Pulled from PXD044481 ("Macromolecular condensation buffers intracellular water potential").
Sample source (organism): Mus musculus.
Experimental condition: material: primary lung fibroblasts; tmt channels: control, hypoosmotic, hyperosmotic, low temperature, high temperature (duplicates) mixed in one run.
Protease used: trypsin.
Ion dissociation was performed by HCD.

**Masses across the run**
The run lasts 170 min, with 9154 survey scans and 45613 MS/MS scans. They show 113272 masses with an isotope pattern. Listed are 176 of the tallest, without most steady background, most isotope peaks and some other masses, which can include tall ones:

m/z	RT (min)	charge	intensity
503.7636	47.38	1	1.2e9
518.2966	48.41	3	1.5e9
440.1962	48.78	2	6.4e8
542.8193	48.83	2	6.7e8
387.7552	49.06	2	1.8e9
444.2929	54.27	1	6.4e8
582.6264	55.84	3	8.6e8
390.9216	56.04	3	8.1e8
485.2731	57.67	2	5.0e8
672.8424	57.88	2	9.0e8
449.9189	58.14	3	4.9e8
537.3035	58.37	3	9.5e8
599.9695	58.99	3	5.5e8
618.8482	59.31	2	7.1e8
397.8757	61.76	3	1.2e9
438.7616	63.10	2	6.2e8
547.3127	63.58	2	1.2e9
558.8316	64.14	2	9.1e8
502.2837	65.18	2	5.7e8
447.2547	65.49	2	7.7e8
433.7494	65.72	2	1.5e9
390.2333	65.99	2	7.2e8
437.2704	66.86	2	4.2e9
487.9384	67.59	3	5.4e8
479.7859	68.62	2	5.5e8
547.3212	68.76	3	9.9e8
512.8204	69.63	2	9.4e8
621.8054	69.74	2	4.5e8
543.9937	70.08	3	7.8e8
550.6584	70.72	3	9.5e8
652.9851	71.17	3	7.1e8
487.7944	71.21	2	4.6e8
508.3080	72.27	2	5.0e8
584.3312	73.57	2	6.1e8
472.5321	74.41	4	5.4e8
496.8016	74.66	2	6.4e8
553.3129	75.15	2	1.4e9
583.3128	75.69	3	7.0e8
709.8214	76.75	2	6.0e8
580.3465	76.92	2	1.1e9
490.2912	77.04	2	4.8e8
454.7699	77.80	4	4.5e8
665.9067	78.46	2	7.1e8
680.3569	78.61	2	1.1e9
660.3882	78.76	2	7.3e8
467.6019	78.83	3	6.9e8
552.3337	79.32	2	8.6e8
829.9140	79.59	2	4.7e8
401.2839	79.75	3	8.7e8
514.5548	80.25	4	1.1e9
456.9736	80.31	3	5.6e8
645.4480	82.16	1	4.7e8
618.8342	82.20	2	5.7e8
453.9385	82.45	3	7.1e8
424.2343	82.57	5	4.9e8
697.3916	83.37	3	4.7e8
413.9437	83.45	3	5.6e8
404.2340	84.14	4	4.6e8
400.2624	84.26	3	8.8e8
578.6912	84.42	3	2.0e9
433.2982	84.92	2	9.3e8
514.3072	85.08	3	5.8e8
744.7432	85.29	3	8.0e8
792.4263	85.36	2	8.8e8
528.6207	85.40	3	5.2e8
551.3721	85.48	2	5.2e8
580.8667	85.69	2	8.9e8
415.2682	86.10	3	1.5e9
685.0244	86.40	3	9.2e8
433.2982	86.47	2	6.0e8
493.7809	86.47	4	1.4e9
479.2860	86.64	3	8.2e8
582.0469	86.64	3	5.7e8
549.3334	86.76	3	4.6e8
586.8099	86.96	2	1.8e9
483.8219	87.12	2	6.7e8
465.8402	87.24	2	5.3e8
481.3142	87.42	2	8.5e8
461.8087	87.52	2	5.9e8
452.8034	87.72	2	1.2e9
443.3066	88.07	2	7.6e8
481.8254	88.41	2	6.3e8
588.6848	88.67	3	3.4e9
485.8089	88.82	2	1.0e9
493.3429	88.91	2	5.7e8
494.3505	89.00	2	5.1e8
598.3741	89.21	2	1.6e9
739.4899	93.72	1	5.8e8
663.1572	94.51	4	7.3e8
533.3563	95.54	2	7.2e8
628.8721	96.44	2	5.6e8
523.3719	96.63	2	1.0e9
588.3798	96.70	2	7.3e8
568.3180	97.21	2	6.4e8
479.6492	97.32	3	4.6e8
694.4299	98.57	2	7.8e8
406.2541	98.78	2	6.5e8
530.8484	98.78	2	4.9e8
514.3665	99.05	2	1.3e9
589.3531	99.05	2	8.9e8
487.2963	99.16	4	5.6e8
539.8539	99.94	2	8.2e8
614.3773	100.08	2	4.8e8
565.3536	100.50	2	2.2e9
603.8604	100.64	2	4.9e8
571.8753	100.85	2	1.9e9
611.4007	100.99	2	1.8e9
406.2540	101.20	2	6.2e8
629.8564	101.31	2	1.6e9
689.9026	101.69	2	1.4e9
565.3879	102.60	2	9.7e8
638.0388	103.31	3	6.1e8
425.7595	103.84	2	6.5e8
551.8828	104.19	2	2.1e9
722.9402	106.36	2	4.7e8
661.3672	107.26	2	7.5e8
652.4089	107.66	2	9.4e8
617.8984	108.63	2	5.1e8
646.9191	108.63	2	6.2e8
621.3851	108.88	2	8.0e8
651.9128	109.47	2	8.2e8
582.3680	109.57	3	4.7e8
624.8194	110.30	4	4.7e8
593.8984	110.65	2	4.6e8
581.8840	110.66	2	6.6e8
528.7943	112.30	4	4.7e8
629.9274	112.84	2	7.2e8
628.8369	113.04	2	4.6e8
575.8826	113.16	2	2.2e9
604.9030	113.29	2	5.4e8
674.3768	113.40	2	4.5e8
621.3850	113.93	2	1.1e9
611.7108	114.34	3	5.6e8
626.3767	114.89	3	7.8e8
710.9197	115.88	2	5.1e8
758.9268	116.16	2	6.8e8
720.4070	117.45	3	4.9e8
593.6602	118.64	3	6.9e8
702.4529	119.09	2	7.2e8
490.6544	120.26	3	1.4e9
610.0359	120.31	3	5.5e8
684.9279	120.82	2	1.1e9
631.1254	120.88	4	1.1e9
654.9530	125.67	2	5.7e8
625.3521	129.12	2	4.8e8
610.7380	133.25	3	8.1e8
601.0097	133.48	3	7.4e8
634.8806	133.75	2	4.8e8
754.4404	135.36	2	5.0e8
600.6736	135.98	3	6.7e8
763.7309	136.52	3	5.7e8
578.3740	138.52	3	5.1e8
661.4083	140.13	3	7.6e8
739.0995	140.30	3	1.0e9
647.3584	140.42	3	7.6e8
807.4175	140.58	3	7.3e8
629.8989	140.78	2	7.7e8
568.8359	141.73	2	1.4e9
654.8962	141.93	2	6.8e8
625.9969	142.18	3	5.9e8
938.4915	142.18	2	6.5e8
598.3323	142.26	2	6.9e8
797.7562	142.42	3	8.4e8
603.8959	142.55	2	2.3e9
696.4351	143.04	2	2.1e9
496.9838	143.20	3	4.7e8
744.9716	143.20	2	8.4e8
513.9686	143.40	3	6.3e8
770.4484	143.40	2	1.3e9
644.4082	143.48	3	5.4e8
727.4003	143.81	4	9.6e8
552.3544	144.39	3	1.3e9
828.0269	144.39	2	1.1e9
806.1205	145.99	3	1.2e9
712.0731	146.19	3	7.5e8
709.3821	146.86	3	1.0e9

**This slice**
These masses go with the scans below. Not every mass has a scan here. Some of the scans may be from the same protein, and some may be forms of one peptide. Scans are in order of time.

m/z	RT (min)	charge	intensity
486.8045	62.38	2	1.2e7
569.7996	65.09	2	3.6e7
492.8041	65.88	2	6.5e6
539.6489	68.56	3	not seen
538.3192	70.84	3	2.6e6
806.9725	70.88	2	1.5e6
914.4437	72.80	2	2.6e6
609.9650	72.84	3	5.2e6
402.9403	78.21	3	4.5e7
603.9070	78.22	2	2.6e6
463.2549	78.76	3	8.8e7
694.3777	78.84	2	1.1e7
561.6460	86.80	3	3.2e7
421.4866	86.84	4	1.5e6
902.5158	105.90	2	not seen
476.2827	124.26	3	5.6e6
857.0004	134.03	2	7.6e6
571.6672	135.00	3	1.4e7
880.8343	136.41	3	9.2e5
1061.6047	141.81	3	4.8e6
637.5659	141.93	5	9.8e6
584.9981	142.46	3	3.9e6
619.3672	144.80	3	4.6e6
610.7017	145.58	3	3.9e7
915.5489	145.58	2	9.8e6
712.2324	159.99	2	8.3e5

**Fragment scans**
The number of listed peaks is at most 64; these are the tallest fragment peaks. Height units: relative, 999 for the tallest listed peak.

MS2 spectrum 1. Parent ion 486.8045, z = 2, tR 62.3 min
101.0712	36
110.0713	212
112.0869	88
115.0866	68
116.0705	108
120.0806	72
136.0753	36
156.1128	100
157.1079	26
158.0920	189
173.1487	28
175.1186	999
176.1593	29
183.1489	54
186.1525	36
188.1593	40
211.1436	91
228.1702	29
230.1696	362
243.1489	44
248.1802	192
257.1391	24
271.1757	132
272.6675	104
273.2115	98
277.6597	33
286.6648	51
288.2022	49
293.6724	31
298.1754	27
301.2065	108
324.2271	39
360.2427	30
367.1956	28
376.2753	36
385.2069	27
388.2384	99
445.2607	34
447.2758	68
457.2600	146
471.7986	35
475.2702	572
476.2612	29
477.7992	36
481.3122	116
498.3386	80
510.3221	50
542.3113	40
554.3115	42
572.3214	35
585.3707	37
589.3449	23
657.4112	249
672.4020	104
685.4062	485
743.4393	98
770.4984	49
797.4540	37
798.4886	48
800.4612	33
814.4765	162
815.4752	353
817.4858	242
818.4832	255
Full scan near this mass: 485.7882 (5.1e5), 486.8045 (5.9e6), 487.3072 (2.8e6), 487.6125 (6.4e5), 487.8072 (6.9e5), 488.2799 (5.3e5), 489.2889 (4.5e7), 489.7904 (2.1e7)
Matches:
- [TMT6plex]-ASSPLLR - 99%
Matched peaks:
* 112.09 = imm(R-NH3)
* 157.11 = y1-H2O
* 158.09 = y1-NH3
* 175.12 = y1
* 183.15 = int(PL-CO)
* 211.14 = int(PL)
* 230.17 = whole tag
* 271.18 = y2-NH3
* 273.21 = a1
* 288.20 = y2
* 298.18 = int(SPL)
* 301.21 = b1
* 324.23 = int(PLL)
* 360.24 = a2
* 385.21 = int(SSPL)
* 388.24 = b2
* 447.28 = a3
* 457.26 = b3-H2O
* 475.27 = b3
* 477.80 = p-H2O++
* 481.31 = y4-NH3
* 498.34 = y4
* 554.31 = b4-H2O
* 572.32 = b4
* 585.37 = y5
* 657.41 = a5
* 672.40 = y6
* 685.41 = b5
* 770.50 = a6
* 798.49 = b6

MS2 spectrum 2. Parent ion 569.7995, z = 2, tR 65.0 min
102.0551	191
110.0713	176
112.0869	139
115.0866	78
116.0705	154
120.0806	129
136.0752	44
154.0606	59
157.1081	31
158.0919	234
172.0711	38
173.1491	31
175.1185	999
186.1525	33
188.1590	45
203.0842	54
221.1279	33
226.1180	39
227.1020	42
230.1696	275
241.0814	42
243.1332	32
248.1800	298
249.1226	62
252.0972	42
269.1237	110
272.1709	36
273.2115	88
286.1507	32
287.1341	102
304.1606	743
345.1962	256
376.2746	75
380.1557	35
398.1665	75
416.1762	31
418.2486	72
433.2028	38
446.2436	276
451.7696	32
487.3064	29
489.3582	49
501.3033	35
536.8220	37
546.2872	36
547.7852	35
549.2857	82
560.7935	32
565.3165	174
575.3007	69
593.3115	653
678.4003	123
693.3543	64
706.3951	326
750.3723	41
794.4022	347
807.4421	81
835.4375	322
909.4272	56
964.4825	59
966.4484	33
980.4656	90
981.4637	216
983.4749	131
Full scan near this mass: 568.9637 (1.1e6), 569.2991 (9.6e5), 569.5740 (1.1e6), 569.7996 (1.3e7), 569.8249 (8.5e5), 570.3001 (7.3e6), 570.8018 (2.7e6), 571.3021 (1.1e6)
Matches:
- [TMT6plex]-DTFIEER - 99%
Matched peaks:
* 102.06 = imm(E)
* 112.09 = imm(R-NH3)
* 120.08 = imm(F)
* 157.11 = y1-H2O
* 158.09 = y1-NH3
* 175.12 = y1
* 221.13 = int(TF-CO)
* 230.17 = whole tag
* 243.13 = int(IE)
* 249.12 = int(TF)
* 286.15 = y2-H2O
* 287.13 = y2-NH3
* 304.16 = y2
* 345.20 = b1
* 416.18 = y3-NH3
* 418.25 = a2
* 433.20 = y3
* 446.24 = b2
* 546.29 = y4
* 560.79 = p-H2O++
* 565.32 = a3
* 575.30 = b3-H2O
* 593.31 = b3
* 678.40 = a4
* 693.35 = y5
* 706.40 = b4
* 794.40 = y6
* 807.44 = a5
* 835.44 = b5
* 964.48 = b6

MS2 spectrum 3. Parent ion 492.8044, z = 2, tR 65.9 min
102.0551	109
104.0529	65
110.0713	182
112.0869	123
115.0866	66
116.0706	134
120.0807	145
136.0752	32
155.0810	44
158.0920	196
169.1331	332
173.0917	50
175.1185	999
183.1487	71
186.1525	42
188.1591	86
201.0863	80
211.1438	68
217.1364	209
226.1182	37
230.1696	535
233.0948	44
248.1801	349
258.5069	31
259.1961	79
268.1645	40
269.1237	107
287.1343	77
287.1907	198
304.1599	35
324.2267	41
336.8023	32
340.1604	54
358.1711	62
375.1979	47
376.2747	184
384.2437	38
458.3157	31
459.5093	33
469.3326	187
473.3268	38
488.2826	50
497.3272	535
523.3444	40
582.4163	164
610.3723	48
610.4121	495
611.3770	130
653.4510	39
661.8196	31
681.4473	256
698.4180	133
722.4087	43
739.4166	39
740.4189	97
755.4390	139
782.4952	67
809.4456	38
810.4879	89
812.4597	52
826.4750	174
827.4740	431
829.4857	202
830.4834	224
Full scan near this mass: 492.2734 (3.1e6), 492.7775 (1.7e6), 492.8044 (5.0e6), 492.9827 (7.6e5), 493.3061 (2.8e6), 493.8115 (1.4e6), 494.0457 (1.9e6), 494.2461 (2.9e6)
Matches:
- [TMT6plex]-GPLLAER - 99%
Matched peaks:
* 102.06 = imm(E)
* 112.09 = imm(R-NH3)
* 158.09 = y1-NH3
* 175.12 = y1
* 230.17 = whole tag
* 259.20 = a1
* 287.13 = y2-NH3
* 287.19 = b1
* 304.16 = y2
* 324.23 = int(PLL)
* 358.17 = y3-NH3
* 375.20 = y3
* 384.24 = b2
* 469.33 = a3
* 488.28 = y4
* 497.33 = b3
* 582.42 = a4
* 610.41 = b4
* 653.45 = a5
* 681.45 = b5
* 698.42 = y6
* 782.50 = a6
* 810.49 = b6

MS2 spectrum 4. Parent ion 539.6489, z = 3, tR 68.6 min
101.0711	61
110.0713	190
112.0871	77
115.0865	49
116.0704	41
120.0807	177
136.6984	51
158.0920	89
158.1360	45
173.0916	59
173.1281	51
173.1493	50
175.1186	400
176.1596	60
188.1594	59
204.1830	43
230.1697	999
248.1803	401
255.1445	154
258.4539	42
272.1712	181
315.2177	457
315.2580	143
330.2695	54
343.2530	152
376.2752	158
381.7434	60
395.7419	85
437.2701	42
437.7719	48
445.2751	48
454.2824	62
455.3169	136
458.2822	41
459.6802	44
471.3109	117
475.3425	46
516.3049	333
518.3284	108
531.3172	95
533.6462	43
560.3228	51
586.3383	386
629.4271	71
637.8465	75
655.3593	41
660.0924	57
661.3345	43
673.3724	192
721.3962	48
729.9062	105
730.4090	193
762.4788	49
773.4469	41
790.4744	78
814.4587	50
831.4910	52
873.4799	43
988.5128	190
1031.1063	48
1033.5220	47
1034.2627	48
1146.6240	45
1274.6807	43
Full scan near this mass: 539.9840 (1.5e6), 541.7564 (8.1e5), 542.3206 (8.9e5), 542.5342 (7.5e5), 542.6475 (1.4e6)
Matches:
- [TMT6plex]-IQDSLSDK[TMT6plex]PR - 99%
Matched peaks:
* 101.07 = imm(Q)
* 112.09 = imm(R-NH3)
* 158.09 = y1-NH3
* 175.12 = y1
* 230.17 = whole tag
* 255.14 = y2-NH3
* 272.17 = y2
* 315.22 = y3++
* 315.26 = a1
* 343.25 = b1
* 454.28 = b2-NH3
* 455.32 = int(K[TMT6plex]P)
* 471.31 = b2
* 516.30 = y7++
* 533.65 = p-H2O+++
* 560.32 = int(SDK[TMT6plex])
* 586.34 = b3
* 629.43 = y3
* 637.85 = y9++
* 655.36 = b4-H2O
* 673.37 = b4
* 814.46 = y5-NH3
* 831.49 = y5
* 873.48 = b6
* 988.51 = b7
* 1146.62 = y8
* 1274.68 = y9

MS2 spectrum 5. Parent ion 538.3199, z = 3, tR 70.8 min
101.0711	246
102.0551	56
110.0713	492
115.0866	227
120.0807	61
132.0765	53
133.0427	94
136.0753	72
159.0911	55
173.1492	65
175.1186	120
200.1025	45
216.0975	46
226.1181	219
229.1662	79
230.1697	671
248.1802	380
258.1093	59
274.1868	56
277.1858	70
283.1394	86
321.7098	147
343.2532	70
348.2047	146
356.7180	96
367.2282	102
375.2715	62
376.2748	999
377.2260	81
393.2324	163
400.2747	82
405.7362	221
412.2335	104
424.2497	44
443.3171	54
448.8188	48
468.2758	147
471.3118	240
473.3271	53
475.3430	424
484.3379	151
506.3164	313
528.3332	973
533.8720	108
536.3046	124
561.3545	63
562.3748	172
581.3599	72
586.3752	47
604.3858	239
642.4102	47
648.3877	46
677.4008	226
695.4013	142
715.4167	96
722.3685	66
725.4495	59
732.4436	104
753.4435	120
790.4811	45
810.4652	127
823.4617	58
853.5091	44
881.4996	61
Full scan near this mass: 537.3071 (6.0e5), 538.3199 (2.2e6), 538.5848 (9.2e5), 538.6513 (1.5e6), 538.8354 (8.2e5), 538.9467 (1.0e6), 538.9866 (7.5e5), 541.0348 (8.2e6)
Matches:
- [TMT6plex]-LGAGPQGAQEVK[TMT6plex] - 99%
Matched peaks:
* 101.07 = imm(Q)
* 102.06 = imm(E)
* 226.12 = int(AGP)
* 230.17 = whole tag
* 283.14 = int(GPQ)
* 343.25 = b1
* 376.27 = y1
* 400.27 = b2
* 443.32 = a3
* 471.31 = b3
* 475.34 = y2
* 528.33 = b4
* 586.38 = y3-H2O
* 604.39 = y3
* 715.42 = y4-NH3
* 725.45 = a6
* 732.44 = y4
* 753.44 = b6
* 810.47 = b7
* 853.51 = a8
* 881.50 = b8

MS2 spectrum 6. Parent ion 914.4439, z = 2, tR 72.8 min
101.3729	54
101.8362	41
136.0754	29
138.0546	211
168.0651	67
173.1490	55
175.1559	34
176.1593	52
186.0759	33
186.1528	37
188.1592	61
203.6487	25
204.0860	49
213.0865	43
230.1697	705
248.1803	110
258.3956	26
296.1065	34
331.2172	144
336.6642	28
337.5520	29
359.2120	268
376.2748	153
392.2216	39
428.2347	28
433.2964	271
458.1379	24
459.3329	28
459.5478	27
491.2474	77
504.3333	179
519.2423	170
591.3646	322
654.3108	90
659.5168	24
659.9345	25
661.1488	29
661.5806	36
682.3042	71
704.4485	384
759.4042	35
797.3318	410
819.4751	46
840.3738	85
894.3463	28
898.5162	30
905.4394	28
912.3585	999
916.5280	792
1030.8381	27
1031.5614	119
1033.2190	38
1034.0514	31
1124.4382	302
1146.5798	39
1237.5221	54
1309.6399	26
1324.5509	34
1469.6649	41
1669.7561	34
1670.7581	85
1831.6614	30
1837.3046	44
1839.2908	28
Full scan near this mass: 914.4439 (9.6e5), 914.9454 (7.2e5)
Matches:
- [TMT6plex]-EC[Carbamidomethyl]YDDPDISAGK[TMT6plex] - 99%
Matched peaks:
* 136.08 = imm(Y)
* 213.09 = int(DP)
* 230.17 = whole tag
* 331.22 = a1
* 359.21 = b1
* 376.27 = y1
* 433.30 = y2
* 491.25 = a2
* 504.33 = y3
* 519.24 = b2
* 591.36 = y4
* 654.31 = a3
* 682.30 = b3
* 704.45 = y5
* 797.33 = b4
* 819.48 = y6
* 894.35 = b5-H2O
* 898.52 = y7-H2O
* 905.44 = p-H2O++
* 912.36 = b5
* 916.53 = y7
* 1031.56 = y8
* 1124.44 = b7
* 1146.58 = y9
* 1237.52 = b8
* 1309.64 = y10
* 1324.55 = b9
* 1469.66 = y11

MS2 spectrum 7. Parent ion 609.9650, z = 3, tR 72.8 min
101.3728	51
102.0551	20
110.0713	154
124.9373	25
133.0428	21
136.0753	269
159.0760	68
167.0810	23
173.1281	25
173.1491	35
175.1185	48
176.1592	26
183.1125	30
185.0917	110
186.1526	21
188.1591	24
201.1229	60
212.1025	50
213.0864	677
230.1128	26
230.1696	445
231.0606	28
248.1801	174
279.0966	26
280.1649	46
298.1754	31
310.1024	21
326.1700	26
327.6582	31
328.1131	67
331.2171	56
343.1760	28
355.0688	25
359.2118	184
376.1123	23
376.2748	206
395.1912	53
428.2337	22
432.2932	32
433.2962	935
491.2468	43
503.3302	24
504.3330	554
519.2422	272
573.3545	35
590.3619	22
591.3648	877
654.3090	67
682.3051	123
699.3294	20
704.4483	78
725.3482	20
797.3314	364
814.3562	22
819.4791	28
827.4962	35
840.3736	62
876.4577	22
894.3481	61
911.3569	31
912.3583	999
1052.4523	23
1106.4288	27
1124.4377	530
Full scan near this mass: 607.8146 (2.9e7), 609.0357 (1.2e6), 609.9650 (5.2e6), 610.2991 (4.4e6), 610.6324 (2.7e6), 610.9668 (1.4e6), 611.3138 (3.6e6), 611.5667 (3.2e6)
The same neutral mass as scan 6, in a different charge state and at about the same time. Recurring here: that scan's b5, b7, y1, y2, y3, y4, y5 and y6.
Matches:
- [TMT6plex]-EC[Carbamidomethyl]YDDPDISAGK[TMT6plex] - 99%
Matched peaks:
* 102.06 = imm(E)
* 133.04 = imm(C(cam))
* 136.08 = imm(Y)
* 159.08 = int(SA)
* 173.13 = int(IS-CO)
* 183.11 = int(IS-H2O)
* 185.09 = int(DP-CO)
* 201.12 = int(IS)
* 213.09 = int(DP)
* 230.17 = whole tag
* 231.06 = int(DD)
* 279.10 = int(YD)
* 326.17 = int(PDI)
* 328.11 = int(DDP)
* 331.22 = a1
* 359.21 = b1
* 376.27 = y1
* 433.30 = y2
* 491.25 = a2
* 504.33 = y3
* 519.24 = b2
* 573.35 = y4-H2O
* 591.36 = y4
* 654.31 = a3
* 682.31 = b3
* 704.45 = y5
* 797.33 = b4
* 819.48 = y6
* 894.35 = b5-H2O
* 912.36 = b5
* 1106.43 = b7-H2O
* 1124.44 = b7

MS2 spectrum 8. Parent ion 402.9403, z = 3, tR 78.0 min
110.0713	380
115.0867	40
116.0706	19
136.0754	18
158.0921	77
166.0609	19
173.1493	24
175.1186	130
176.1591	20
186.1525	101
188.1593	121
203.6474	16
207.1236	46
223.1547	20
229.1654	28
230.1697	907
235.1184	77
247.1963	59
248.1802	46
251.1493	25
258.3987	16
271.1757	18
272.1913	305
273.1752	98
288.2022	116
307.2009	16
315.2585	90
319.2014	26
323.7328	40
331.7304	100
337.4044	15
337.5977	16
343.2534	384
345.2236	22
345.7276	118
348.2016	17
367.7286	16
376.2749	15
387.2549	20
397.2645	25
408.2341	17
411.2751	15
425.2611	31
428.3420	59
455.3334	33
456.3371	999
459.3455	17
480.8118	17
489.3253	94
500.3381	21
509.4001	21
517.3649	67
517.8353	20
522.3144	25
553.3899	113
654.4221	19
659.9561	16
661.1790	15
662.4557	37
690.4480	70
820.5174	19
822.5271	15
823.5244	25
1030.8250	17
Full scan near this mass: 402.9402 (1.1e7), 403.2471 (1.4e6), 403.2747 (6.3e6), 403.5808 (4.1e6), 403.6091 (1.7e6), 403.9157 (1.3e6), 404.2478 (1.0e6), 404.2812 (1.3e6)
Matches:
- [TMT6plex]-LLPLPLGVR - 90%
Matched peaks:
* 158.09 = y1-NH3
* 175.12 = y1
* 230.17 = whole tag
* 271.18 = y5++
* 315.26 = a1
* 319.20 = y6-NH3++
* 343.25 = b1
* 367.73 = y7-NH3++
* 397.26 = p-NH3+++
* 428.34 = a2
* 456.34 = b2
* 553.39 = b3
* 654.42 = y6

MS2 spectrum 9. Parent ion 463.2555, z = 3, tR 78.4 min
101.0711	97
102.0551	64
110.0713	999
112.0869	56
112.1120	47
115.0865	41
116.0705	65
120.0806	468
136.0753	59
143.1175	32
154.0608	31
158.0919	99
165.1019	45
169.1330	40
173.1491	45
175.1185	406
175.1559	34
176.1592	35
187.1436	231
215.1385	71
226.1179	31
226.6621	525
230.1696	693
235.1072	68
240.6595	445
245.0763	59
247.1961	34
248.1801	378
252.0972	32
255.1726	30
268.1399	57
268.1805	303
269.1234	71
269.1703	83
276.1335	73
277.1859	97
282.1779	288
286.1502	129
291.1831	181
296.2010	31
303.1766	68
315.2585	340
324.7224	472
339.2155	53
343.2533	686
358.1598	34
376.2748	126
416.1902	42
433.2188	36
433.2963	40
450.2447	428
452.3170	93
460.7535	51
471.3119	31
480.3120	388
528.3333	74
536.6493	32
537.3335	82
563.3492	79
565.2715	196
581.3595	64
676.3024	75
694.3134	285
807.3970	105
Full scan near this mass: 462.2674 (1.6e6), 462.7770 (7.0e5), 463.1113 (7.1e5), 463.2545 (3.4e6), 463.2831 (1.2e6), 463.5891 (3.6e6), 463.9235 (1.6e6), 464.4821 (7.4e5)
Matches:
- [TMT6plex]-IHTLEDFQR - 99%
Matched peaks:
* 101.07 = imm(Q)
* 102.06 = imm(E)
* 110.07 = imm(H)
* 112.09 = imm(R-NH3)
* 120.08 = imm(F)
* 158.09 = y1-NH3
* 175.12 = y1
* 187.14 = int(TL-CO)
* 215.14 = int(TL)
* 230.17 = whole tag
* 240.66 = b2++
* 245.08 = int(ED)
* 276.13 = int(FQ)
* 282.18 = b3-H2O++
* 286.15 = y2-NH3
* 291.18 = b3++
* 303.18 = y2
* 315.26 = a1
* 343.25 = b1
* 358.16 = int(LED)
* 433.22 = y3-NH3
* 450.24 = y3
* 452.32 = a2
* 460.75 = b6-H2O++
* 480.31 = b2
* 563.35 = b3-H2O
* 565.27 = y4
* 581.36 = b3
* 676.30 = y5-H2O
* 694.31 = y5
* 807.40 = y6

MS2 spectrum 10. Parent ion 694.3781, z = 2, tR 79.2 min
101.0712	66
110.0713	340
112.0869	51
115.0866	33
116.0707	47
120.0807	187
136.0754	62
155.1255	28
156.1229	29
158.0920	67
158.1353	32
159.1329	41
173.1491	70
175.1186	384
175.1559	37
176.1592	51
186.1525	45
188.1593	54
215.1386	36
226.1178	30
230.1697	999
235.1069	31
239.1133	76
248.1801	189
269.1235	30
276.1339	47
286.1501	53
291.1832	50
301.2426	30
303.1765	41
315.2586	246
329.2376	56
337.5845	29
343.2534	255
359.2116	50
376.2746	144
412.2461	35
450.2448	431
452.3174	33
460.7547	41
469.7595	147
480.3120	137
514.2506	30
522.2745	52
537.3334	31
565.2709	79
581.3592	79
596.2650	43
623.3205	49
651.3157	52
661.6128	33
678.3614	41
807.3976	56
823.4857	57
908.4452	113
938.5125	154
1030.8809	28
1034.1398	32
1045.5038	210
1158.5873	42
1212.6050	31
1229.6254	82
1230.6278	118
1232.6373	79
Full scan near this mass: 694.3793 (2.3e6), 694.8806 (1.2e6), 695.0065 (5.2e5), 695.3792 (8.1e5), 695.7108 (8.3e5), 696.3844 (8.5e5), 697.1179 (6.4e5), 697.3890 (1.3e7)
Same neutral mass as scan 9, in a different charge state. The peaks in common include that scan's b1, b2, b3, y1, y2, y3, y4 and y6.
Matches:
- [TMT6plex]-IHTLEDFQR - 99%
Matched peaks:
* 101.07 = imm(Q)
* 110.07 = imm(H)
* 112.09 = imm(R-NH3)
* 120.08 = imm(F)
* 158.09 = y1-NH3
* 175.12 = y1
* 215.14 = int(TL)
* 230.17 = whole tag
* 239.11 = int(HT)
* 276.13 = int(FQ)
* 286.15 = y2-NH3
* 303.18 = y2
* 315.26 = a1
* 343.25 = b1
* 412.25 = b5++
* 450.24 = y3
* 452.32 = a2
* 460.75 = b6-H2O++
* 469.76 = b6++
* 480.31 = b2
* 514.25 = y8-H2O++
* 565.27 = y4
* 581.36 = b3
* 807.40 = y6
* 823.49 = b5
* 908.45 = y7
* 938.51 = b6
* 1045.50 = y8

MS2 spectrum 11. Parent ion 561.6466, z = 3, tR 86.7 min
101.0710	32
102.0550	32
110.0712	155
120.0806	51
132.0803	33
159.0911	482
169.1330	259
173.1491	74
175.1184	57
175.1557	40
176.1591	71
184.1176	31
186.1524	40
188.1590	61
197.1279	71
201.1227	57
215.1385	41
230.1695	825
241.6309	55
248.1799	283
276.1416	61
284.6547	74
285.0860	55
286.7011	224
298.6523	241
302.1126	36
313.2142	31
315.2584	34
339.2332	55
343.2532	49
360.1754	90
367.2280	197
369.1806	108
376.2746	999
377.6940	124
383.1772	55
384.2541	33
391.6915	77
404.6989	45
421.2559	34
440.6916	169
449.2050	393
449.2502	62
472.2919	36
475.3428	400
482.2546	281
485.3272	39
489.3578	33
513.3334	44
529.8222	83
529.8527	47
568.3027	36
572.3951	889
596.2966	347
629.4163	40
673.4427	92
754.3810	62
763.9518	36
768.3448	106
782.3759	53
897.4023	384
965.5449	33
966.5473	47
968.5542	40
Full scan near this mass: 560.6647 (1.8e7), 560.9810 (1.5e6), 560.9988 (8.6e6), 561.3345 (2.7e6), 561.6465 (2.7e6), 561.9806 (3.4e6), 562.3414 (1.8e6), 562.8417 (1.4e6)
Matches:
- [TMT6plex]-HDNWDLTPVK[TMT6plex] - 99%
Matched peaks:
* 110.07 = imm(H)
* 159.09 = imm(W)
* 169.13 = int(PV-CO)
* 184.12 = b1++
* 197.13 = int(PV)
* 215.14 = int(LT)
* 230.17 = whole tag
* 241.63 = b2++
* 286.70 = y3++
* 298.65 = b3++
* 302.11 = int(WD)
* 339.23 = a1
* 367.23 = b1
* 376.27 = y1
* 383.18 = b4-NH3++
* 391.69 = b4++
* 440.69 = b5-NH3++
* 449.21 = b5++
* 475.34 = y2
* 482.25 = b2
* 568.30 = a3
* 572.40 = y3
* 596.30 = b3
* 673.44 = y4
* 754.38 = a4
* 782.38 = b4
* 897.40 = b5

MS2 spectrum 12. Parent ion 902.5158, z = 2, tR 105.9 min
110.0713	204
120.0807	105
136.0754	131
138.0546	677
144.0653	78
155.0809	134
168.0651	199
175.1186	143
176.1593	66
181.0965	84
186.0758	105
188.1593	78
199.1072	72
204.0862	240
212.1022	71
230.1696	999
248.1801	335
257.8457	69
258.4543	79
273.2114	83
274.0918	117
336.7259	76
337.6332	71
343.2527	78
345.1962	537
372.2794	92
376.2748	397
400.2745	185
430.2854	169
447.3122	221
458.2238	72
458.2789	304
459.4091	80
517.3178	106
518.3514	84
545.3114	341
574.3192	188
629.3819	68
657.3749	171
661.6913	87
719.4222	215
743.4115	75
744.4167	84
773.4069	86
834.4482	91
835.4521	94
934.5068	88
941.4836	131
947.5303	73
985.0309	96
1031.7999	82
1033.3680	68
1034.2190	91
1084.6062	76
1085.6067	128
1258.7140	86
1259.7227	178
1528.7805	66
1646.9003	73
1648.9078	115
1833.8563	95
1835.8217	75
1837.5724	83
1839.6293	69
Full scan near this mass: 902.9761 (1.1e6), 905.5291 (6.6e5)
Matches:
- [TMT6plex]-DLSPTLLDNSAAK[TMT6plex] as its M+1 isotope - 99%
Matched peaks:
* 230.17 = whole tag
* 345.20 = b1
* 376.27 = y1
* 430.29 = a2
* 447.31 = y2
* 458.28 = b2
* 517.32 = a3
* 518.35 = y3
* 545.31 = b3
* 719.42 = y5
* 743.41 = b5
* 744.42 = b5 isotope
* 834.45 = y6
* 835.45 = y6 isotope
* 947.53 = y7
* 1084.61 = b8
* 1085.61 = b8 isotope
* 1258.71 = y10
* 1259.72 = y10 isotope

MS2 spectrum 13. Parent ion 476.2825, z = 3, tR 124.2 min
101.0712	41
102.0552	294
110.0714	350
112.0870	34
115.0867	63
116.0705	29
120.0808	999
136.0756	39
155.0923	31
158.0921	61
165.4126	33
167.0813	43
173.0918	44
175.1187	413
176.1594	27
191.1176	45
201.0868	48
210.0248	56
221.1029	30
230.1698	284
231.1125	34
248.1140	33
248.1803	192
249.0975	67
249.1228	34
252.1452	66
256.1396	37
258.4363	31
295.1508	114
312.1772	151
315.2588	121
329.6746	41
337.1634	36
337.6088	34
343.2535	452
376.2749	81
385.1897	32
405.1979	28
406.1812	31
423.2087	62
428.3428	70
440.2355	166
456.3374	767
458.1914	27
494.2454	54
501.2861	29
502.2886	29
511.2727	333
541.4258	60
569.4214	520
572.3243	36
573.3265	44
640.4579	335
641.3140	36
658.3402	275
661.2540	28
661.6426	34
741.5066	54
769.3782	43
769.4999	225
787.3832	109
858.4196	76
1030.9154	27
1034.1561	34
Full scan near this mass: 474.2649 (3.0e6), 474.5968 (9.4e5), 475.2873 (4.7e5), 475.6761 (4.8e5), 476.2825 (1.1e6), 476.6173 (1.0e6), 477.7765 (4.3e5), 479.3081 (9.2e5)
Matches:
- [TMT6plex]-LLLAEFAQHR - 99%
Matched peaks:
* 101.07 = imm(Q)
* 102.06 = imm(E)
* 110.07 = imm(H)
* 112.09 = imm(R-NH3)
* 120.08 = imm(F)
* 158.09 = y1-NH3
* 173.09 = int(AE-CO)
* 175.12 = y1
* 201.09 = int(AE)
* 230.17 = whole tag
* 256.14 = y4++
* 295.15 = y2-NH3
* 312.18 = y2
* 315.26 = a1
* 329.67 = y5++
* 337.16 = int(AQH)
* 343.25 = b1
* 385.19 = y6-H2O++
* 423.21 = y3-NH3
* 428.34 = a2
* 440.24 = y3
* 456.34 = b2
* 494.25 = y4-NH3
* 511.27 = y4
* 541.43 = a3
* 569.42 = b3
* 640.46 = b4
* 641.31 = y5-NH3
* 658.34 = y5
* 741.51 = a5
* 769.38 = y6-H2O
* 769.50 = b5
* 787.38 = y6
* 858.42 = y7

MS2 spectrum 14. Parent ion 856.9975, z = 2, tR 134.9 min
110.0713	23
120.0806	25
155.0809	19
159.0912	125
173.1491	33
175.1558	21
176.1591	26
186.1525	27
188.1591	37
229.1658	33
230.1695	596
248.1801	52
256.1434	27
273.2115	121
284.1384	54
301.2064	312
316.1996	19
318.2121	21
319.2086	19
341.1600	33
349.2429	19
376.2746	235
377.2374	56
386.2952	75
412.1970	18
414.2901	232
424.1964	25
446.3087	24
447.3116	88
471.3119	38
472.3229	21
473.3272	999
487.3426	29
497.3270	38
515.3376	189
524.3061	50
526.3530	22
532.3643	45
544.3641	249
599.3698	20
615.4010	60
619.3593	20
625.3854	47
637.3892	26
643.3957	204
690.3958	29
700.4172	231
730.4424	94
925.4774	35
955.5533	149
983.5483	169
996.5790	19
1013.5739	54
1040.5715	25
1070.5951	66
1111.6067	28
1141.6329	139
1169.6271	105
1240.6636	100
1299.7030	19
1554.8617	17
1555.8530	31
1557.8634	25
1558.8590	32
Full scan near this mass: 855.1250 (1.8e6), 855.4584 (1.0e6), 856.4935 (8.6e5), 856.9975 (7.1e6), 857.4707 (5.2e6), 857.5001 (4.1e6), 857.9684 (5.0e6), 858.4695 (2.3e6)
Matches:
- [TMT6plex]-ALTQGPWWAPK[TMT6plex] - 99%
Matched peaks:
* 155.08 = int(GP)
* 159.09 = imm(W)
* 230.17 = whole tag
* 256.14 = int(PW-CO)
* 273.21 = a1
* 284.14 = int(PW)
* 301.21 = b1
* 341.16 = int(GPW)
* 376.27 = y1
* 386.30 = a2
* 414.29 = b2
* 473.33 = y2
* 487.34 = a3
* 497.33 = b3-H2O
* 515.34 = b3
* 526.35 = y3-H2O
* 544.36 = y3
* 615.40 = a4
* 625.39 = b4-H2O
* 643.40 = b4
* 700.42 = b5
* 730.44 = y4
* 955.55 = a7
* 983.55 = b7
* 1013.57 = y6
* 1070.60 = y7
* 1141.63 = a8
* 1169.63 = b8
* 1240.66 = b9
* 1299.70 = y9

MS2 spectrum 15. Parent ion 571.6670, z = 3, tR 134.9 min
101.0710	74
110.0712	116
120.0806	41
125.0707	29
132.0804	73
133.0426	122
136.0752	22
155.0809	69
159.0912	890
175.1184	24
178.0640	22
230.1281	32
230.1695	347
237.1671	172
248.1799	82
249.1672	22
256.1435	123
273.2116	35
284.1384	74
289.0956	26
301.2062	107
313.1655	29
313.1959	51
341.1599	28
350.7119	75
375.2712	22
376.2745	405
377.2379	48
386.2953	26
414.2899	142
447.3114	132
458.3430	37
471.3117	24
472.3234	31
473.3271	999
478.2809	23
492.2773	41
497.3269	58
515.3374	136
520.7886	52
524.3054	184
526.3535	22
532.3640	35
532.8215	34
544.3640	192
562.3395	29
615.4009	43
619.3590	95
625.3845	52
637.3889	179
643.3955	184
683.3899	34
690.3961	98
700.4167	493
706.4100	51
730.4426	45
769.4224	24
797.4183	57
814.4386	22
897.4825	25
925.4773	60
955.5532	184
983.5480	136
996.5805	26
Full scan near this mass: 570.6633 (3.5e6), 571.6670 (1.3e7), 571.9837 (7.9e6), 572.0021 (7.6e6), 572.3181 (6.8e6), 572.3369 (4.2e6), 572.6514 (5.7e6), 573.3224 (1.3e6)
The same neutral mass as scan 14, at another charge and at about the same time. Shared peaks include scan 14's b3, b4, b5, b7, y1, y2, y3 and y4.
Matches:
- [TMT6plex]-ALTQGPWWAPK[TMT6plex] - 99%
Matched peaks:
* 101.07 = imm(Q)
* 155.08 = int(GP)
* 159.09 = imm(W)
* 230.17 = whole tag
* 237.17 = y2++
* 256.14 = int(PW-CO)
* 273.21 = a1
* 284.14 = int(PW)
* 301.21 = b1
* 341.16 = int(GPW)
* 376.27 = y1
* 386.30 = a2
* 414.29 = b2
* 473.33 = y2
* 497.33 = b3-H2O
* 515.34 = b3
* 526.35 = y3-H2O
* 544.36 = y3
* 615.40 = a4
* 625.38 = b4-H2O
* 643.40 = b4
* 683.39 = b5-NH3
* 700.42 = b5
* 730.44 = y4
* 955.55 = a7
* 983.55 = b7

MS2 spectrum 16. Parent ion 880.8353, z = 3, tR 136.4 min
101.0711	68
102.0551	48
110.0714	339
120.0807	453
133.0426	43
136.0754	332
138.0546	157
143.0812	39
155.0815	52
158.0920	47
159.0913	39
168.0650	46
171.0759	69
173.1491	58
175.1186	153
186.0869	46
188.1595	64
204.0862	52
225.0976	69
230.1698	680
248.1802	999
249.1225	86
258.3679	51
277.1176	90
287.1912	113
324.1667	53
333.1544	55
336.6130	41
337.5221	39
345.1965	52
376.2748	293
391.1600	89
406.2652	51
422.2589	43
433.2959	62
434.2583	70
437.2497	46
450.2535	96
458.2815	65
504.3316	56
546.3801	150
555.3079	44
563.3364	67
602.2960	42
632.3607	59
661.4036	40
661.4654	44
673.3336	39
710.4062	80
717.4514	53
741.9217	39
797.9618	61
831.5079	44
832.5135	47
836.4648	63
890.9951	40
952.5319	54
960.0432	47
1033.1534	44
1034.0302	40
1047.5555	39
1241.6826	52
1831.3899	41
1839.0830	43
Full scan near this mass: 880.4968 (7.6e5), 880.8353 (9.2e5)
Matches: no reliable match

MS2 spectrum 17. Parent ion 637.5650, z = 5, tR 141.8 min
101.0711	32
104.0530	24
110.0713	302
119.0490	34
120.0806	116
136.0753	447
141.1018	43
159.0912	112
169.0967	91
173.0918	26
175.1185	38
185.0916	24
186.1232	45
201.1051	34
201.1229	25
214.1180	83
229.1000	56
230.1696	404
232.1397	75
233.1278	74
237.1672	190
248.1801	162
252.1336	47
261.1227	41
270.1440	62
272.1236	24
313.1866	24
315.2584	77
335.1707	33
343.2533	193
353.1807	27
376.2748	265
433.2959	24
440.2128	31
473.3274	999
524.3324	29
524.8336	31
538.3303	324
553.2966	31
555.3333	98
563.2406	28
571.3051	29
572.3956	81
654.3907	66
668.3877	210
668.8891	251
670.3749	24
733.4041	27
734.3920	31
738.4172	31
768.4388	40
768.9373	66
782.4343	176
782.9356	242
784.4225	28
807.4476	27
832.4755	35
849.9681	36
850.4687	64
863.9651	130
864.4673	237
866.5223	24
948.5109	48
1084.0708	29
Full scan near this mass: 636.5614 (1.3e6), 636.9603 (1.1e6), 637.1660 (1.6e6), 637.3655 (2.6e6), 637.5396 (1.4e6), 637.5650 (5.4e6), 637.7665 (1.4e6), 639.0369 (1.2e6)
Matches:
- [TMT6plex]-LPDYK[TMT6plex]PYPMYPATTSLVNVVPK[TMT6plex] as its M+3 isotope - 85%
Matched peaks:
* 104.05 = imm(M)
* 136.08 = imm(Y)
* 141.10 = int(PA-CO)
* 169.10 = int(PA)
* 173.09 = int(AT)
* 186.12 = int(VN-CO)
* 201.11 = int(PM-CO)
* 201.12 = int(SL)
* 214.12 = int(VN)
* 229.10 = int(PM)
* 230.17 = whole tag
* 233.13 = int(PY-CO)
* 237.17 = y2++
* 252.13 = int(PAT-H2O)
* 261.12 = int(PY)
* 270.14 = int(PAT)
* 313.19 = int(VNV)
* 315.26 = a1
* 343.25 = b1
* 376.27 = y1
* 473.33 = y2
* 538.33 = b5++
* 555.33 = b3
* 571.31 = int(PATTSL)
* 572.40 = y3
* 668.39 = b7++
* 668.89 = b7++ isotope
* 733.40 = int(PDYK[TMT6plex])
* 782.43 = b9++
* 782.94 = b9++ isotope
* 863.97 = b10++
* 864.47 = b10++ isotope

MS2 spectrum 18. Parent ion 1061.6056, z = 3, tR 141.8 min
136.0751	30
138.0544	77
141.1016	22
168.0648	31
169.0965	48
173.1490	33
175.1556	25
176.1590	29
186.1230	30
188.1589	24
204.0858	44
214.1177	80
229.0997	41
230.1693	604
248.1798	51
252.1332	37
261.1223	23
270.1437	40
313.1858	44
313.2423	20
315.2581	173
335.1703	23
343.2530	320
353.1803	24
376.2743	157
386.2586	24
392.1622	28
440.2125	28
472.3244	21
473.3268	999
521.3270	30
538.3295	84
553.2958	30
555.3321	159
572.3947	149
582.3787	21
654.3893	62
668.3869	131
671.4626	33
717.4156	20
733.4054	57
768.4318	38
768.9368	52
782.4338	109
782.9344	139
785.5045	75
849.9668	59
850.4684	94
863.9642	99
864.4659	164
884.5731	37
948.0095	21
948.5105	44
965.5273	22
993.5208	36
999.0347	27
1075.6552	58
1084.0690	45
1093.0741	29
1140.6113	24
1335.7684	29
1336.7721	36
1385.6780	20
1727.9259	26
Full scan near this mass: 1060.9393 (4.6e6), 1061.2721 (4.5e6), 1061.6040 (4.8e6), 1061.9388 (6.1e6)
Matches:
- [TMT6plex]-LPDYK[TMT6plex]PYPMYPATTSLVNVVPK[TMT6plex] as its M+2 isotope - 99%
Matched peaks:
* 136.08 = imm(Y)
* 141.10 = int(PA-CO)
* 169.10 = int(PA)
* 186.12 = int(VN-CO)
* 214.12 = int(VN)
* 229.10 = int(PM)
* 230.17 = whole tag
* 252.13 = int(PAT-H2O)
* 261.12 = int(PY)
* 270.14 = int(PAT)
* 313.19 = int(VNV)
* 315.26 = a1
* 343.25 = b1
* 376.27 = y1
* 392.16 = int(YPM)
* 473.33 = y2
* 521.33 = int(YK[TMT6plex])
* 538.33 = b5++
* 555.33 = b3
* 572.39 = y3
* 668.39 = b7++
* 671.46 = y4
* 733.41 = int(PDYK[TMT6plex])
* 782.43 = b9++
* 782.93 = b9++ isotope
* 785.50 = y5
* 863.96 = b10++
* 864.47 = b10++ isotope
* 884.57 = y6
* 948.01 = b12++
* 948.51 = b12++ isotope
* 993.52 = int(PDYK[TMT6plex]PY)
* 1075.66 = b5
* 1084.07 = b15-NH3++
* 1140.61 = b16-NH3++
* 1335.77 = b7
* 1336.77 = b7 isotope

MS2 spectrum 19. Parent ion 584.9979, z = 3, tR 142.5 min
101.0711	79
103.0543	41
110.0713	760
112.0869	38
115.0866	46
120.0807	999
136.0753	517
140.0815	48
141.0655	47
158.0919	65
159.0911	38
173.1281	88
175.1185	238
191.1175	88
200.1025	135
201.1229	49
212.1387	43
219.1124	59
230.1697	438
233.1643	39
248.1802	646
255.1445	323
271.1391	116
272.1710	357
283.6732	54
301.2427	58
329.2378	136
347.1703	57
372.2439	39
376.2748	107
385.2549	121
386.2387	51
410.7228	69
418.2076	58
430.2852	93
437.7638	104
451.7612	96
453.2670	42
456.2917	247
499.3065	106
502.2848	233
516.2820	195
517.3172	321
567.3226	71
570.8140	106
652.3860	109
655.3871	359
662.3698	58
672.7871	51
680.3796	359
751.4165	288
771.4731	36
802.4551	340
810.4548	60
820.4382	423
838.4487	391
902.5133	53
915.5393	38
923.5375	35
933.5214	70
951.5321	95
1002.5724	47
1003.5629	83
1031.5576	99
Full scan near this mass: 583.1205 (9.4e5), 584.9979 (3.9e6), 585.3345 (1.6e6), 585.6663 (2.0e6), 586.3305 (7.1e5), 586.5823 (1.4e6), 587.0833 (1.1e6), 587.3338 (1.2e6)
Matches:
- [TMT6plex]-VTSYASLFAQALPR - 99%
Matched peaks:
* 101.07 = imm(Q)
* 112.09 = imm(R-NH3)
* 120.08 = imm(F)
* 136.08 = imm(Y)
* 158.09 = y1-NH3
* 173.13 = int(SL-CO)
* 175.12 = y1
* 191.12 = int(FA-CO)
* 200.10 = int(AQ)
* 201.12 = int(SL)
* 219.11 = int(FA)
* 230.17 = whole tag
* 255.14 = y2-NH3
* 271.14 = int(AQA)
* 272.17 = y2
* 301.24 = a1
* 329.24 = b1
* 347.17 = int(FAQ)
* 385.25 = y3
* 418.21 = int(FAQA)
* 430.29 = b2
* 456.29 = y4
* 499.31 = b3-H2O
* 517.32 = b3
* 567.32 = y5-NH3
* 652.39 = a4
* 655.39 = y6
* 662.37 = b4-H2O
* 680.38 = b4
* 751.42 = b5
* 802.46 = y7
* 810.45 = a6
* 820.44 = b6-H2O
* 838.45 = b6
* 915.54 = y8
* 923.54 = a7
* 933.52 = b7-H2O
* 951.53 = b7
* 1002.57 = y9

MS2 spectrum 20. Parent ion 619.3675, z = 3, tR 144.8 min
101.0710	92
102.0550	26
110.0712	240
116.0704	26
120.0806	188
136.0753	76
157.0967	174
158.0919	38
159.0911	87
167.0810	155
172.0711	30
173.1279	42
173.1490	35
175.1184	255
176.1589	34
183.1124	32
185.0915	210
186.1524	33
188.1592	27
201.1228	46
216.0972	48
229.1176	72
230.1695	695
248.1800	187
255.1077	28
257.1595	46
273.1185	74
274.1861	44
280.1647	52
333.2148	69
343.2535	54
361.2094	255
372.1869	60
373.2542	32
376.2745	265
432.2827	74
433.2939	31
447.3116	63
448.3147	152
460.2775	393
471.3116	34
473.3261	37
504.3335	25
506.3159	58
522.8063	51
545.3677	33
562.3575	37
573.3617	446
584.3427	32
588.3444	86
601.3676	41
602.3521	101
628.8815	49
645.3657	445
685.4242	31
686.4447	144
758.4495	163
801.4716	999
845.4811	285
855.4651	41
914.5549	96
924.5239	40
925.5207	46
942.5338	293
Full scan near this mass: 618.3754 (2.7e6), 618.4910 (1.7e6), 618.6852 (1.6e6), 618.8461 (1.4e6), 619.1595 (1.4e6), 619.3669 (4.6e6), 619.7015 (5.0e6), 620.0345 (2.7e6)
Matches:
- [TMT6plex]-MVLLDLPSIGSQVVR - 99%
Matched peaks:
* 101.07 = imm(Q)
* 157.10 = int(PS-CO)
* 158.09 = y1-NH3
* 167.08 = int(PS-H2O)
* 173.13 = int(SI-CO)
* 175.12 = y1
* 183.11 = int(SI-H2O)
* 185.09 = int(PS)
* 201.12 = int(SI)
* 216.10 = int(SQ)
* 229.12 = int(LD)
* 230.17 = whole tag
* 255.11 = int(GSQ-H2O)
* 257.16 = y2-NH3
* 273.12 = int(GSQ)
* 274.19 = y2
* 333.21 = a1
* 361.21 = b1
* 372.19 = int(GSQV)
* 373.25 = y3
* 432.28 = a2
* 460.28 = b2
* 545.37 = a3
* 573.36 = b3
* 588.34 = y5
* 645.37 = y6
* 686.44 = b4
* 758.45 = y7
* 801.47 = b5
* 845.48 = y8
* 914.55 = b6
* 924.52 = y9-H2O
* 925.52 = y9-H2O isotope
* 942.53 = y9

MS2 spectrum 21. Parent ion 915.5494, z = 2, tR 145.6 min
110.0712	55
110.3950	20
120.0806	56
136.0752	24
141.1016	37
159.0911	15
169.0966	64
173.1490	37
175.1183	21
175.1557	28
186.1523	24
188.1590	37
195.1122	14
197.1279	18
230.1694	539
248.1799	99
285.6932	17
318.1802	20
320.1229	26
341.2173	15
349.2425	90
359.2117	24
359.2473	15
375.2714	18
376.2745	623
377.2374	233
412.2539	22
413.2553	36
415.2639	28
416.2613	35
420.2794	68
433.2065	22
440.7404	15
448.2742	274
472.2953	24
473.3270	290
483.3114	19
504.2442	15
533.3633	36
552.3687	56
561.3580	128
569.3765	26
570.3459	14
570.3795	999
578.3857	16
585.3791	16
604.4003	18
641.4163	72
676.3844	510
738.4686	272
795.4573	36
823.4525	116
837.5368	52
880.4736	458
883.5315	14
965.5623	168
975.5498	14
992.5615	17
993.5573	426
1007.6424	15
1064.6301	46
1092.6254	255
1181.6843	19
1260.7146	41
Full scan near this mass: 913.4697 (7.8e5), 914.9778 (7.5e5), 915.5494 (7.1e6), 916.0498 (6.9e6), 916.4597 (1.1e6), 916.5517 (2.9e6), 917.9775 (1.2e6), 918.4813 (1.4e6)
Matches:
- [TMT6plex]-FALDFGLVPAPPK[TMT6plex] - 99%
Matched peaks:
* 120.08 = imm(F)
* 141.10 = int(PA-CO)
* 169.10 = int(PA)
* 195.11 = int(PP)
* 197.13 = int(VP)
* 230.17 = whole tag
* 318.18 = int(FGL)
* 320.12 = int(DFG)
* 349.24 = a1
* 359.25 = y1-NH3
* 376.27 = y1
* 377.24 = b1
* 420.28 = a2
* 433.21 = int(LDFG)
* 448.27 = b2
* 473.33 = y2
* 533.36 = a3
* 552.37 = y3-H2O
* 561.36 = b3
* 570.38 = y3
* 641.42 = y4
* 676.38 = b4
* 738.47 = y5
* 795.46 = a5
* 823.45 = b5
* 837.54 = y6
* 880.47 = b6
* 965.56 = a7
* 975.55 = b7-H2O
* 993.56 = b7
* 1007.64 = y8
* 1064.63 = a8
* 1092.63 = b8
* 1260.71 = b10

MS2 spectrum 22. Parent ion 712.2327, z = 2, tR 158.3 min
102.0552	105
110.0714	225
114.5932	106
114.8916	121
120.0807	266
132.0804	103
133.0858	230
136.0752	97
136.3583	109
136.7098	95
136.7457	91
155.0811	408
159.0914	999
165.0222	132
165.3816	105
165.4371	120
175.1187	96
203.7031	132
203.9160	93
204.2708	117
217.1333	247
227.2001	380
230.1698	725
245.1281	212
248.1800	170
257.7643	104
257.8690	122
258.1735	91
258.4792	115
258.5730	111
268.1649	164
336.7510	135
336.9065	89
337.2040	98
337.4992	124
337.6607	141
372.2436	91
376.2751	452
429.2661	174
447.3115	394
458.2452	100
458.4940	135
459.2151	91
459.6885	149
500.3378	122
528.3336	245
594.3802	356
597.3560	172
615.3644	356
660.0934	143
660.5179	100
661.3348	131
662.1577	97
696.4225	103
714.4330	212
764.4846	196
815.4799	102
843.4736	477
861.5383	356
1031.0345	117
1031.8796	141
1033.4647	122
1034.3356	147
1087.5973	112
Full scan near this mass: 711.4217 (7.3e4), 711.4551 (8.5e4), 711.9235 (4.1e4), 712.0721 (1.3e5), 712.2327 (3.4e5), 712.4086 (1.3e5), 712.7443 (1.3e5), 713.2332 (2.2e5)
Matches: unassigned

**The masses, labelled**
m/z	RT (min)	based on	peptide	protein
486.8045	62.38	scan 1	[TMT6plex]-ASSPLLR	Hps6 (or a close relative)
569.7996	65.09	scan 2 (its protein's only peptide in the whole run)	[TMT6plex]-DTFIEER	Cttnbp2nl (rests on one peptide)
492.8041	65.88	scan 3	[TMT6plex]-GPLLAER	Cyld
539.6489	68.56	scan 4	[TMT6plex]-IQDSLSDK[TMT6plex]PR	Pon3
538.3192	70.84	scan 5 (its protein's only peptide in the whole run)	[TMT6plex]-LGAGPQGAQEVK[TMT6plex]	Rps6ka4 (rests on one peptide)
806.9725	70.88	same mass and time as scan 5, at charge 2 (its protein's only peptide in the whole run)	[TMT6plex]-LGAGPQGAQEVK[TMT6plex]	Rps6ka4 (rests on one peptide)
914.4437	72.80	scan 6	[TMT6plex]-EC[Carbamidomethyl]YDDPDISAGK[TMT6plex]	Cyld
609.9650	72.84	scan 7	[TMT6plex]-EC[Carbamidomethyl]YDDPDISAGK[TMT6plex]	Cyld
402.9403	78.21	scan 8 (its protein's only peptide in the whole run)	[TMT6plex]-LLPLPLGVR	Hmcn2 (rests on one peptide)
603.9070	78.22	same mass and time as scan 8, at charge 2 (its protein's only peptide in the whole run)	[TMT6plex]-LLPLPLGVR	Hmcn2 (rests on one peptide)
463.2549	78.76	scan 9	[TMT6plex]-IHTLEDFQR	Hsd17b10
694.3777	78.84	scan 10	[TMT6plex]-IHTLEDFQR	Hsd17b10
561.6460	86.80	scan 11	[TMT6plex]-HDNWDLTPVK[TMT6plex]	Pon3
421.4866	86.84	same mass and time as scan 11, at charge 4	[TMT6plex]-HDNWDLTPVK[TMT6plex]	Pon3
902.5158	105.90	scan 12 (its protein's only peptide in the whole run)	[TMT6plex]-DLSPTLLDNSAAK[TMT6plex] as its M+1 isotope	Cttnbp2nl (rests on one peptide)
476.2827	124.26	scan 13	[TMT6plex]-LLLAEFAQHR	Hps6
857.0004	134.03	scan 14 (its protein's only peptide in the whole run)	[TMT6plex]-ALTQGPWWAPK[TMT6plex]	Plcd1 (rests on one peptide)
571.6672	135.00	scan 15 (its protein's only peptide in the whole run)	[TMT6plex]-ALTQGPWWAPK[TMT6plex]	Plcd1 (rests on one peptide)
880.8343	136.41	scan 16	unlabelled	-
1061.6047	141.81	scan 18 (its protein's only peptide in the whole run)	[TMT6plex]-LPDYK[TMT6plex]PYPMYPATTSLVNVVPK[TMT6plex] as its M+2 isotope	Cdk5 (rests on one peptide)
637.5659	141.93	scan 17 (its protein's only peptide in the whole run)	[TMT6plex]-LPDYK[TMT6plex]PYPMYPATTSLVNVVPK[TMT6plex] as its M+3 isotope	Cdk5 (rests on one peptide)
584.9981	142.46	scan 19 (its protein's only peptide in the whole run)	[TMT6plex]-VTSYASLFAQALPR	Tubgcp3 (rests on one peptide)
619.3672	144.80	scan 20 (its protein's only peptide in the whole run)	[TMT6plex]-MVLLDLPSIGSQVVR	Vps53 (rests on one peptide)
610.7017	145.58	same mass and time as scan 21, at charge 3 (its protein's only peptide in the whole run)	[TMT6plex]-FALDFGLVPAPPK[TMT6plex]	L3hypdh (rests on one peptide)
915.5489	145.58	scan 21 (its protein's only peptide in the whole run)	[TMT6plex]-FALDFGLVPAPPK[TMT6plex]	L3hypdh (rests on one peptide)
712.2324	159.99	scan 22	unlabelled	-

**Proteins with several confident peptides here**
- Scans 1 and 13: 2 peptides of BLOC-2 complex member HPS6 (Hps6, Q8BLY7). These scans cover residues 661-667 and 673-682 of its 805 residues. 1 of the peptides could also come from a close relative.
- Scans 2 and 12: 2 peptides of CTTNBP2 N-terminal-like protein (Cttnbp2nl, Q99LJ0). These scans cover residues 38-44 and 486-498 of its 638 residues.
- Scans 3, 6 and 7: 2 peptides of Ubiquitin carboxyl-terminal hydrolase CYLD (Cyld, Q80TQ2). These scans cover residues 150-156 and 797-808 of its 952 residues.
- Scans 4 and 11: 2 peptides of Serum paraoxonase/lactonase 3 (Pon3, Q62087). These scans cover residues 250-259 and 306-315 of its 354 residues.